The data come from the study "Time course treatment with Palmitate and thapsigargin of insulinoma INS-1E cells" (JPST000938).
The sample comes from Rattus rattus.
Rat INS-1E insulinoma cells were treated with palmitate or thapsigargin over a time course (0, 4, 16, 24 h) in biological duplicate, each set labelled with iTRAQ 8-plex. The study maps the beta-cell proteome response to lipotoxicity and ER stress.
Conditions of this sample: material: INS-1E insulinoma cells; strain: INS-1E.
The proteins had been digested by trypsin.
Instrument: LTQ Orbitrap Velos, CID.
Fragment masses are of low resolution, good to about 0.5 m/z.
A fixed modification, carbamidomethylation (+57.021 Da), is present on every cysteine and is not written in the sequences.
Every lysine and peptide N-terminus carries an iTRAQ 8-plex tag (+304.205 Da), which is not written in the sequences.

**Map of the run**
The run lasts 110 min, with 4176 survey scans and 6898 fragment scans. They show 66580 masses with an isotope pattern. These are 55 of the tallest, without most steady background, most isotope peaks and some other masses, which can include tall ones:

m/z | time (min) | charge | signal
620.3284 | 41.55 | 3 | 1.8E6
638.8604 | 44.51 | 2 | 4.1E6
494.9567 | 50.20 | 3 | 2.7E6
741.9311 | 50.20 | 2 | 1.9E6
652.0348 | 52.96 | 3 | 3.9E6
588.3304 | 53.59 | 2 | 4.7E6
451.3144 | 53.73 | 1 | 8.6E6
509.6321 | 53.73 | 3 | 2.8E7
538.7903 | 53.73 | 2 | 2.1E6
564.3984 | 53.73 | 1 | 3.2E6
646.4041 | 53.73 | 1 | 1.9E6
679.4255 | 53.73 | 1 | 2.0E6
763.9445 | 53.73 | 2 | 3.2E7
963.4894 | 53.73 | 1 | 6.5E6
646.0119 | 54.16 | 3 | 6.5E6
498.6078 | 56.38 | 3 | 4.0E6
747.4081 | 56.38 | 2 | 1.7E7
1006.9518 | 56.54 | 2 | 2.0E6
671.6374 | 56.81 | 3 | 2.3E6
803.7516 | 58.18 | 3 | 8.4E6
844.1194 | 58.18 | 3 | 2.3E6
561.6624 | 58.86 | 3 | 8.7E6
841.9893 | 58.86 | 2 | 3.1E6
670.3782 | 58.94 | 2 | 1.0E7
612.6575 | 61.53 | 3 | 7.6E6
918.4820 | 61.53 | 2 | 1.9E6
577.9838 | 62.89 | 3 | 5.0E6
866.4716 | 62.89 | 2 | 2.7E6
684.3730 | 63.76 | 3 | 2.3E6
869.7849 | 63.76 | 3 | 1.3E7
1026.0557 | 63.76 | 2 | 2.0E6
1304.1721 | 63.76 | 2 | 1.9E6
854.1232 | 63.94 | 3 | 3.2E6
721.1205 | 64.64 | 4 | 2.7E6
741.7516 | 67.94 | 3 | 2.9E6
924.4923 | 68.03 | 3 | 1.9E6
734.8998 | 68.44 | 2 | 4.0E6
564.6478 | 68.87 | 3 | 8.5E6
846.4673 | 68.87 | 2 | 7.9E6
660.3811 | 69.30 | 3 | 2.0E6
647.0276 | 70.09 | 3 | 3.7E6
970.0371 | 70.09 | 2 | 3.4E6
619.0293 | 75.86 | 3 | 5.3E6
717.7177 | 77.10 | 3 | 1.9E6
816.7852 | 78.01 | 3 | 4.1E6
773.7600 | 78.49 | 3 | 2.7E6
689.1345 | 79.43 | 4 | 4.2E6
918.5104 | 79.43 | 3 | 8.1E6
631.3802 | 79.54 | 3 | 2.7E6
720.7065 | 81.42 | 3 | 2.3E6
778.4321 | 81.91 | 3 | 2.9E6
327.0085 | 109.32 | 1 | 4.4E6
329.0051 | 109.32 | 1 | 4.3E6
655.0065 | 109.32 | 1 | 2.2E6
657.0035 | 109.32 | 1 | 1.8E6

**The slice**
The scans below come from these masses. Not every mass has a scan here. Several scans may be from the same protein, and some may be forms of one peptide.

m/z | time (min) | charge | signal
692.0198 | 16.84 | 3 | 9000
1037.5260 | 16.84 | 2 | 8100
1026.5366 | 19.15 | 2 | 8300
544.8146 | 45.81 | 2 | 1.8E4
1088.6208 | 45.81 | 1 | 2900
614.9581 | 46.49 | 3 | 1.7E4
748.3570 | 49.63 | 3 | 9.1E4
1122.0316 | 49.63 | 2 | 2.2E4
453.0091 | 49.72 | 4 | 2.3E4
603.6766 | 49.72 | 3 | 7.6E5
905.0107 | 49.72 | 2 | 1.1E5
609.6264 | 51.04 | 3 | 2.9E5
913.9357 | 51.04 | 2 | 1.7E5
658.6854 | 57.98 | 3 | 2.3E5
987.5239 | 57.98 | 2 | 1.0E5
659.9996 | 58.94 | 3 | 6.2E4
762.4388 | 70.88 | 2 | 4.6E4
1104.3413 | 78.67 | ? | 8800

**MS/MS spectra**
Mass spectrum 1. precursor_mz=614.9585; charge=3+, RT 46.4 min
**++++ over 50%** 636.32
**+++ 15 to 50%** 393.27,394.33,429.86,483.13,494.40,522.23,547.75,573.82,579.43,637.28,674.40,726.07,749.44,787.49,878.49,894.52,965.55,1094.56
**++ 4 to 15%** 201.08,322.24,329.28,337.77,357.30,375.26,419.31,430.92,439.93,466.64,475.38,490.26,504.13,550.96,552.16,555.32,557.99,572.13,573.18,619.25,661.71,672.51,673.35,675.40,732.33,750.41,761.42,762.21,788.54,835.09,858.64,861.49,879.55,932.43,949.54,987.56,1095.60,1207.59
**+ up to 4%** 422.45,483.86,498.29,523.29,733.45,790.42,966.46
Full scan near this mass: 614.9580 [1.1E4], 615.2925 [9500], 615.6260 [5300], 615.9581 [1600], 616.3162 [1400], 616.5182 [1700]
Assigned peaks: nothing assigned
Sequence: no peptide assigned

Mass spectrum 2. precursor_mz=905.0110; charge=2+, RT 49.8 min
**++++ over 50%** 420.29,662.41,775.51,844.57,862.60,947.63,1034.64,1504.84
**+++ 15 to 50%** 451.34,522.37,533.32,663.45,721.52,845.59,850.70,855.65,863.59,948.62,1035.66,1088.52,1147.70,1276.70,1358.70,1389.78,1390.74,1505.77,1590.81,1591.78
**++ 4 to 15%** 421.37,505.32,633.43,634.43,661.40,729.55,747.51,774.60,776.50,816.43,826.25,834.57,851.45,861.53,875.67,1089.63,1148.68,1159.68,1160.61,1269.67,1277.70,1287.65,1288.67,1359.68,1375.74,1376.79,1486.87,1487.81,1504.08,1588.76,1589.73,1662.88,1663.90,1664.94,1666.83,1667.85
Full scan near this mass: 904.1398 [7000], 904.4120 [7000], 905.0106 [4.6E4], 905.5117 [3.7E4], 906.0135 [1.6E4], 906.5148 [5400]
Assigned peaks:
* 451.34 = y1
* 522.37 = y2
* 721.52 = y4
* 850.70 = y5
* 947.63 = y6
* 1034.64 = y7
* 1147.70 = y8
* 1276.70 = y9
* 1389.78 = y10
* 420.29 = b1
* 533.32 = b2
* 662.41 = b3
* 775.51 = b4
* 862.60 = b5
* 1088.52 = b7
* 1159.68 = b8
* 1287.65 = b9
* 1358.70 = b10
* 633.43 = y3-17
* 844.57 = b5-18
* 1269.67 = b9-18
* 747.51 = a4
* 834.57 = a5
* 505.32 = a2 or y2-17
* 421.37 = b1 M+1
* 663.45 = b3 M+1
* 776.50 = b4 M+1
* 845.59 = b5-18 M+1
* 863.59 = b5 M+1
* 948.62 = y6 M+1
* 1035.66 = y7 M+1
* 1089.63 = b7 M+1
* 1148.68 = y8 M+1
* 1160.61 = b8 M+1
* 1277.70 = y9 M+1
* 1288.67 = b9 M+1
* 1359.68 = b10 M+1
* 1390.74 = y10 M+1
Sequence: DIELSPEAQAK
Estimated probability: 0.99

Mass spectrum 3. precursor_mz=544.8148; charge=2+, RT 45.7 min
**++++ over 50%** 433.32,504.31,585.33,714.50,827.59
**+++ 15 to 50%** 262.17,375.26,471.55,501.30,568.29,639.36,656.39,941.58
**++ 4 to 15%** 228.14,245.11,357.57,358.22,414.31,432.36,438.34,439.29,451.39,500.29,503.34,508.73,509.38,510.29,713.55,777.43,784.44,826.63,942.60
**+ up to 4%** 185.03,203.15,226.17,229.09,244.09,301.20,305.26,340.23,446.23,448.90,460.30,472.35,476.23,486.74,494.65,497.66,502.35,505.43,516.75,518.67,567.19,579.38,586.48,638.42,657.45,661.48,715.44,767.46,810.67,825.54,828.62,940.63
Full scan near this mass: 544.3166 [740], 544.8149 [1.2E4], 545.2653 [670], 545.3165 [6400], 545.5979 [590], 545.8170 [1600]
Assigned peaks:
* 262.17 = y2
* 375.26 = y3
* 585.33 = y5
* 656.39 = y6
* 433.32 = b1
* 504.31 = b2
* 714.50 = b4
* 827.59 = b5
* 941.58 = b6
* 244.09 = y2-18
* 245.11 = y2-17
* 358.22 = y3-17
* 568.29 = y5-17
* 638.42 = y6-18
* 639.36 = y6-17
* 505.43 = b2 M+1
* 586.48 = y5 M+1
* 657.45 = y6 M+1
* 715.44 = b4 M+1
* 828.62 = b5 M+1
* 942.60 = b6 M+1
Sequence: QAPILNE
Estimated probability: 0.99

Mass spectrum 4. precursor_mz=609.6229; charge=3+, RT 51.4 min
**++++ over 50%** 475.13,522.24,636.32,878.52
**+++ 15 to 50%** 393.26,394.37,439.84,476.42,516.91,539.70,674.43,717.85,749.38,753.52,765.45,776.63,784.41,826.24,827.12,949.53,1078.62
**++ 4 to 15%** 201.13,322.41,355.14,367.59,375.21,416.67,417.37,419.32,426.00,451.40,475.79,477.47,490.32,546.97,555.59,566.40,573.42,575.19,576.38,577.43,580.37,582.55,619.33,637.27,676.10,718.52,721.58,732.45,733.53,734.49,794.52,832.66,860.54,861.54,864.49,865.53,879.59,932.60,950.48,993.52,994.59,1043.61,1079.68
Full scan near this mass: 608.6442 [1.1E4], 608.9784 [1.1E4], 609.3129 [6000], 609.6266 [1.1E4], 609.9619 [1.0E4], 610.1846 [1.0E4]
Assigned peaks:
* 393.26 = y3
* 522.24 = y4
* 636.32 = y5
* 749.38 = y6
* 439.84 = y7(2+)
* 419.32 = b1
* 490.32 = b2
* 765.45 = b4
* 1078.62 = b7
* 539.70 = b7(2+)
* 717.85 = b10(2+)
* 753.52 = b11(2+)
* 619.33 = y5-17
* 732.45 = y6-17
* 375.21 = y6(2+) or y3-18
* 475.13 = y8(2+) or b6(2+)
* 861.54 = b5-17 or y7-17
* 878.52 = y7 or b5
* 949.53 = y8 or b6
* 637.27 = y5 M+1
* 1079.68 = b7 M+1
Sequence: NADCLAELNEAM[+15.9949]R
Estimated probability: 0.90

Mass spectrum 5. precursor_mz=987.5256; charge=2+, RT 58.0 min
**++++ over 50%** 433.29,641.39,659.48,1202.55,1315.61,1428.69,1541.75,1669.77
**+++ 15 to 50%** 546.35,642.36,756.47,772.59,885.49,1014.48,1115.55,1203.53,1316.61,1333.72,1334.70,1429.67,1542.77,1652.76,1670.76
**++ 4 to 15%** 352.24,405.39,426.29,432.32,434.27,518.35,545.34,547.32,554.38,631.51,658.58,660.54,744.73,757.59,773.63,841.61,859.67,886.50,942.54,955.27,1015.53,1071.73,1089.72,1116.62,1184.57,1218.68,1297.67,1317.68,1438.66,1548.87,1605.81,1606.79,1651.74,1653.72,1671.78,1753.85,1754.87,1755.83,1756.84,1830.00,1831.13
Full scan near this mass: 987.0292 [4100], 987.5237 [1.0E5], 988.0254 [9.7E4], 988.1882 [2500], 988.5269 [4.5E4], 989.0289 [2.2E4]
Assigned peaks:
* 426.29 = y4
* 554.38 = y6
* 641.39 = y7
* 756.47 = y8
* 885.49 = y9
* 1014.48 = y10
* 1115.55 = y11
* 1202.55 = y12
* 1315.61 = y13
* 658.58 = y13(2+)
* 1428.69 = y14
* 1541.75 = y15
* 433.29 = b1
* 546.35 = b2
* 659.48 = b3
* 772.59 = b4
* 859.67 = b5
* 1089.72 = b7
* 1218.68 = b8
* 1333.72 = b9
* 1548.87 = b12
* 1605.81 = b13
* 352.24 = y3-17
* 1184.57 = y12-18
* 1297.67 = y13-18
* 841.61 = b5-18
* 942.54 = b6-18
* 1071.73 = b7-18
* 405.39 = a1
* 518.35 = a2
* 631.51 = a3
* 434.27 = b1 M+1
* 547.32 = b2 M+1
* 660.54 = b3 M+1
* 757.59 = y8 M+1
* 773.63 = b4 M+1
* 886.50 = y9 M+1
* 1015.53 = y10 M+1
* 1116.62 = y11 M+1
* 1203.53 = y12 M+1
* 1316.61 = y13 M+1
* 1334.70 = b9 M+1
* 1429.67 = y14 M+1
* 1542.77 = y15 M+1
* 1606.79 = b13 M+1
Sequence: QILLSTEEDSGAGPPR
Estimated probability: 0.99

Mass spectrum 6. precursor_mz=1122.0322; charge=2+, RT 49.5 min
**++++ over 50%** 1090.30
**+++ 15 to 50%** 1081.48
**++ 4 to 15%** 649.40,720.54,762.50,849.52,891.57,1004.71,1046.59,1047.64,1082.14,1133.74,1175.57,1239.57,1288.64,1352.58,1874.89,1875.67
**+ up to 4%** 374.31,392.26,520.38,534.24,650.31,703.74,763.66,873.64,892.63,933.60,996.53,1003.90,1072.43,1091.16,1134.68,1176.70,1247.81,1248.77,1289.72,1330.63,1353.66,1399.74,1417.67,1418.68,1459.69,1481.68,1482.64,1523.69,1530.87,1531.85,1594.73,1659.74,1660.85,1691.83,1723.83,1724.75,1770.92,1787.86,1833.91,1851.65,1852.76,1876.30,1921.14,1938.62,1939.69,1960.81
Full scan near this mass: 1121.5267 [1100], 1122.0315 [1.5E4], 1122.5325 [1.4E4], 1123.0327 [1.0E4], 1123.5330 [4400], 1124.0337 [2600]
Assigned peaks:
* 374.31 = y3
* 534.24 = y4
* 720.54 = y6
* 849.52 = y7
* 1239.57 = y10
* 1352.58 = y11
* 1481.68 = y12
* 1594.73 = y13
* 1723.83 = y14
* 649.40 = b3
* 762.50 = b4
* 891.57 = b5
* 1004.71 = b6
* 1133.74 = b7
* 1247.81 = b8
* 1852.76 = b13-17
* 650.31 = b3 M+1
* 763.66 = b4 M+1
* 892.63 = b5 M+1
* 1134.68 = b7 M+1
* 1248.77 = b8 M+1
* 1353.66 = y11 M+1
* 1482.64 = y12 M+1
* 1724.75 = y14 M+1
Sequence: SQELELENM[+15.9949]ESVCQAR
Estimated probability: 0.99

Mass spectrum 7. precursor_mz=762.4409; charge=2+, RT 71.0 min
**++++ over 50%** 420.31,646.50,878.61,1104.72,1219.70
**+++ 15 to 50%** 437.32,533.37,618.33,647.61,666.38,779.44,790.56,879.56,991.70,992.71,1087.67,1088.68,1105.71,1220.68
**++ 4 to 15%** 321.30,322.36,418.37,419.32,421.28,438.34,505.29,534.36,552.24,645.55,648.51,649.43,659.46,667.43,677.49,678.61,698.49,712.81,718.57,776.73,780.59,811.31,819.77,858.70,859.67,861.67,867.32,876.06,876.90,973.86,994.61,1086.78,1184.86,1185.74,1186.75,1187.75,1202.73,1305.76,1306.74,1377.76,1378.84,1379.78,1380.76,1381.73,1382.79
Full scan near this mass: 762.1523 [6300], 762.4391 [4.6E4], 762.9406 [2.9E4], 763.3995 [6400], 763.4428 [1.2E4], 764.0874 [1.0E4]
Assigned peaks:
* 437.32 = y3
* 552.24 = y4
* 666.38 = y5
* 779.44 = y6
* 878.61 = y7
* 991.70 = y8
* 1104.72 = y9
* 420.31 = b1
* 533.37 = b2
* 646.50 = b3
* 858.70 = b5
* 1087.67 = b7
* 1186.75 = b8
* 321.30 = y2-17
* 419.32 = y3-18
* 649.43 = y5-17
* 1086.78 = y9-18
* 505.29 = a2
* 421.28 = b1 M+1
* 438.34 = y3 M+1
* 647.61 = b3 M+1
* 667.43 = y5 M+1
* 780.59 = y6 M+1
* 859.67 = b5 M+1
* 879.56 = y7 M+1
* 992.71 = y8 M+1
* 1088.68 = b7 M+1
* 1105.71 = y9 M+1
* 1187.75 = b8 M+1
Sequence: DLIVLNDVYR
Estimated probability: 0.99

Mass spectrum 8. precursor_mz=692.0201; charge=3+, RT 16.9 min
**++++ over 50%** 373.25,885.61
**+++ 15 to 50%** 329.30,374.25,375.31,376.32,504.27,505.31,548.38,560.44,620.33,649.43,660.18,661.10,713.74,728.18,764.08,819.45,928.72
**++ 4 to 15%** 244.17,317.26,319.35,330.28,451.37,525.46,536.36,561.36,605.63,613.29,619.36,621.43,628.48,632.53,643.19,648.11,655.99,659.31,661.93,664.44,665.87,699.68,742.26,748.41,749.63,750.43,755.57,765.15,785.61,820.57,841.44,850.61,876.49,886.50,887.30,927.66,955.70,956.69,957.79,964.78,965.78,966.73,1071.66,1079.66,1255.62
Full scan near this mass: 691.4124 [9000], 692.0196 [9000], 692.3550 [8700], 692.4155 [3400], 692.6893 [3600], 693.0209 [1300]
Assigned peaks:
* 451.37 = y1
* 548.38 = y2
* 649.43 = y3
* 1071.66 = y7
* 536.36 = y7(2+)
* 1255.62 = y9
* 628.48 = y9(2+)
* 728.18 = y12(2+)
* 785.61 = y13(2+)
* 620.33 = b3
* 748.41 = b5
* 819.45 = b6
* 713.74 = b12(2+)
* 764.08 = b13(2+)
* 619.36 = y9-18(2+)
* 659.31 = b4-18
* 621.43 = b3 M+1
* 820.57 = b6 M+1
Sequence: AEDGAAPSPSSETPK with a sodium ion in place of a proton (+21.982 Da); the site is not settled
Estimated probability: 0.90

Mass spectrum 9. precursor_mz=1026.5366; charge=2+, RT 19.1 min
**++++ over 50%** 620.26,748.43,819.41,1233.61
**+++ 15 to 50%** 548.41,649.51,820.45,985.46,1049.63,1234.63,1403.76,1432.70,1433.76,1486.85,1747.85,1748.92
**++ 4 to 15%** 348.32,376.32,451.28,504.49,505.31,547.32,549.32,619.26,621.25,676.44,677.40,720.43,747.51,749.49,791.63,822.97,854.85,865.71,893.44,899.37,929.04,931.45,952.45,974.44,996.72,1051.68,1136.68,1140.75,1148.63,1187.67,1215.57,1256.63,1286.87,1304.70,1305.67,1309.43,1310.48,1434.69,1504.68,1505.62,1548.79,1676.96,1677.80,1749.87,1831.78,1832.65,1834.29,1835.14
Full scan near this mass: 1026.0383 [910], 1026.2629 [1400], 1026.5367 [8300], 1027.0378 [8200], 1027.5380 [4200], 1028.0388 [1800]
Relative to scan 8, this peptide measures about 21.98 Da lighter. The peaks in common include scan 8's b3, b5, b6, y1, y2 and y3. Shifted by that mass: that scan's y7 to 1049.63, y9 to 1233.61.
Assigned peaks:
* 451.28 = y1
* 548.41 = y2
* 649.51 = y3
* 865.71 = y5
* 952.45 = y6
* 1049.63 = y7
* 1136.68 = y8
* 1233.61 = y9
* 1304.70 = y10
* 1432.70 = y12
* 1676.96 = y14
* 376.32 = b1
* 505.31 = b2
* 620.26 = b3
* 677.40 = b4
* 748.43 = b5
* 819.41 = b6
* 1187.67 = b10
* 1403.76 = b12
* 1504.68 = b13
* 1215.57 = y9-18
* 985.46 = b8-18
* 1256.63 = b11-18
* 1486.85 = b13-18
* 348.32 = a1
* 720.43 = a5
* 549.32 = y2 M+1
* 621.25 = b3 M+1
* 749.49 = b5 M+1
* 820.45 = b6 M+1
* 1234.63 = y9 M+1
* 1305.67 = y10 M+1
* 1433.76 = y12 M+1
* 1505.62 = b13 M+1
* 1677.80 = y14 M+1
Sequence: AEDGAAPSPSSETPK
Estimated probability: 0.99

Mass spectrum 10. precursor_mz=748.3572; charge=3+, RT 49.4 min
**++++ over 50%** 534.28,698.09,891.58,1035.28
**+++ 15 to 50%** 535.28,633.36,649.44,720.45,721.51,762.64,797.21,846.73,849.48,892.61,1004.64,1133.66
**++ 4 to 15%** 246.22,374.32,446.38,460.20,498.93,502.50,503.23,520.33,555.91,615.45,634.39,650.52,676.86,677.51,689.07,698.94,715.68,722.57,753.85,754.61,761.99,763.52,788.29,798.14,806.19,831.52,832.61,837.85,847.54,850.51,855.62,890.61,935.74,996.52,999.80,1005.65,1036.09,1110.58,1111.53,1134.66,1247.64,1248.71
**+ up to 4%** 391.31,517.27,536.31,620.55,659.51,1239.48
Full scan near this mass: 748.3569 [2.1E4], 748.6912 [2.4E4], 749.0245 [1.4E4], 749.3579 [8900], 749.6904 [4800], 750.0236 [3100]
The same neutral mass as scan 6, at another charge and at about the same time. Recurring here: scan 6's b6, b7, b8, y3, y4, y6, y7 and y10.
Assigned peaks:
* 246.22 = y2
* 374.32 = y3
* 534.28 = y4
* 633.36 = y5
* 720.45 = y6
* 849.48 = y7
* 996.52 = y8
* 498.93 = y8(2+)
* 1110.58 = y9
* 555.91 = y9(2+)
* 1239.48 = y10
* 620.55 = y10(2+)
* 676.86 = y11(2+)
* 520.33 = b2
* 649.44 = b3
* 891.58 = b5
* 1004.64 = b6
* 1133.66 = b7
* 1247.64 = b8
* 698.09 = b9(2+)
* 762.64 = b10(2+)
* 806.19 = b11(2+)
* 855.62 = b12(2+)
* 935.74 = b13(2+)
* 1035.28 = b15(2+)
* 517.27 = y4-17
* 831.52 = y7-18
* 689.07 = b9-18(2+)
* 797.21 = b11-18(2+)
* 846.73 = b12-18(2+)
* 535.28 = y4 M+1
* 634.39 = y5 M+1
* 650.52 = b3 M+1
* 721.51 = y6 M+1
* 850.51 = y7 M+1
* 892.61 = b5 M+1
* 1005.65 = b6 M+1
* 1111.53 = y9 M+1
* 1134.66 = b7 M+1
* 1248.71 = b8 M+1
Sequence: SQELELENM[+15.9949]ESVCQAR
Estimated probability: 0.99

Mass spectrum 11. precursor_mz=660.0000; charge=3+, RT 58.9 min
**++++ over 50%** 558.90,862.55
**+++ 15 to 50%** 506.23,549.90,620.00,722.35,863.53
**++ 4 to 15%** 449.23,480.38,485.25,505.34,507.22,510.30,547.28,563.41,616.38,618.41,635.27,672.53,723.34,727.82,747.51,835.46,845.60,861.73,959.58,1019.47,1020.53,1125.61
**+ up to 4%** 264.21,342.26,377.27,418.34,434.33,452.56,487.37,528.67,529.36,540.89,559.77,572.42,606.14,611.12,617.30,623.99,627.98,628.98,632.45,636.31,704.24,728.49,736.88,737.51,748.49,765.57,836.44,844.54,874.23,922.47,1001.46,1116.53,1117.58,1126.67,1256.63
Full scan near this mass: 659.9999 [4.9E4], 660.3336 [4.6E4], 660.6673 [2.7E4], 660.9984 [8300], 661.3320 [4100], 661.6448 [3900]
Assigned peaks:
* 449.23 = y4
* 506.23 = y5
* 635.27 = y6
* 722.35 = y7
* 835.46 = y8
* 418.34 = y8(2+)
* 922.47 = y9
* 1019.47 = y10
* 510.30 = y10(2+)
* 1116.53 = y11
* 558.90 = y11(2+)
* 616.38 = y12(2+)
* 505.34 = b2
* 618.41 = b3
* 747.51 = b4
* 862.55 = b5
* 959.58 = b6
* 480.38 = b6(2+)
* 572.42 = b8(2+)
* 628.98 = b9(2+)
* 736.88 = b11(2+)
* 765.57 = b12(2+)
* 1001.46 = y10-18
* 549.90 = y11-18(2+)
* 487.37 = b2-18
* 844.54 = b5-18
* 1125.61 = b8-18
* 563.41 = b8-18(2+)
* 620.00 = b9-18(2+)
* 507.22 = y5 M+1
* 636.31 = y6 M+1
* 723.34 = y7 M+1
* 748.49 = b4 M+1
* 863.53 = b5 M+1
* 1020.53 = y10 M+1
* 1117.58 = y11 M+1
* 1126.67 = b8-18 M+1
Sequence: SILEDPPSISEGCGGR
Estimated probability: 0.99

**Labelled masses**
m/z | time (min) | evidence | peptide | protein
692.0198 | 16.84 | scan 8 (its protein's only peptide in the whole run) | AEDGAAPSPSSETPK, carrying a sodium ion in place of a proton (+21.982 Da) at an undetermined site | Marcks (rests on one peptide)
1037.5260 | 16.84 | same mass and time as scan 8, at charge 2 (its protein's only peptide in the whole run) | AEDGAAPSPSSETPK plus a sodium ion in place of a proton (+21.982 Da), site not determined | Marcks (rests on one peptide)
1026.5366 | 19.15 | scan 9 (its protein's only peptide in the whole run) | AEDGAAPSPSSETPK | Marcks (rests on one peptide)
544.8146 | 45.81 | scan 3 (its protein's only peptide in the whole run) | QAPILNE | Slc37a3 (rests on one peptide)
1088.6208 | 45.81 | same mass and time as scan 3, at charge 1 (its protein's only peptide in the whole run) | QAPILNE | Slc37a3 (rests on one peptide)
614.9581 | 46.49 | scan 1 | unassigned | -
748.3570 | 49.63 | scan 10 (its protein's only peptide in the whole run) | SQELELENM[+15.9949]ESVCQAR | Syne2 (rests on one peptide)
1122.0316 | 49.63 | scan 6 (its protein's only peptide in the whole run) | SQELELENM[+15.9949]ESVCQAR | Syne2 (rests on one peptide)
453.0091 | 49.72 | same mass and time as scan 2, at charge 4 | DIELSPEAQAK | Mthfd1l
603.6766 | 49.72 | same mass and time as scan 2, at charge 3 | DIELSPEAQAK | Mthfd1l
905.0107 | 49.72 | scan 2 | DIELSPEAQAK | Mthfd1l
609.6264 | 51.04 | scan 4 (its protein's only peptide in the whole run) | NADCLAELNEAM[+15.9949]R | Irf2bp1 (rests on one peptide)
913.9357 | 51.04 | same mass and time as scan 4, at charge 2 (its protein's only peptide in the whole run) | NADCLAELNEAM[+15.9949]R | Irf2bp1 (rests on one peptide)
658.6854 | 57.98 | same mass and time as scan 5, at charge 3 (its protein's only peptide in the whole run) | QILLSTEEDSGAGPPR | Arhgef1 (rests on one peptide)
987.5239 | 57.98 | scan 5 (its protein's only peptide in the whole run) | QILLSTEEDSGAGPPR | Arhgef1 (rests on one peptide)
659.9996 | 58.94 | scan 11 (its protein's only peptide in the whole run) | SILEDPPSISEGCGGR | Ints13 (rests on one peptide)
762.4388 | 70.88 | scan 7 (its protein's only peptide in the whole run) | DLIVLNDVYR | Anpep (rests on one peptide)
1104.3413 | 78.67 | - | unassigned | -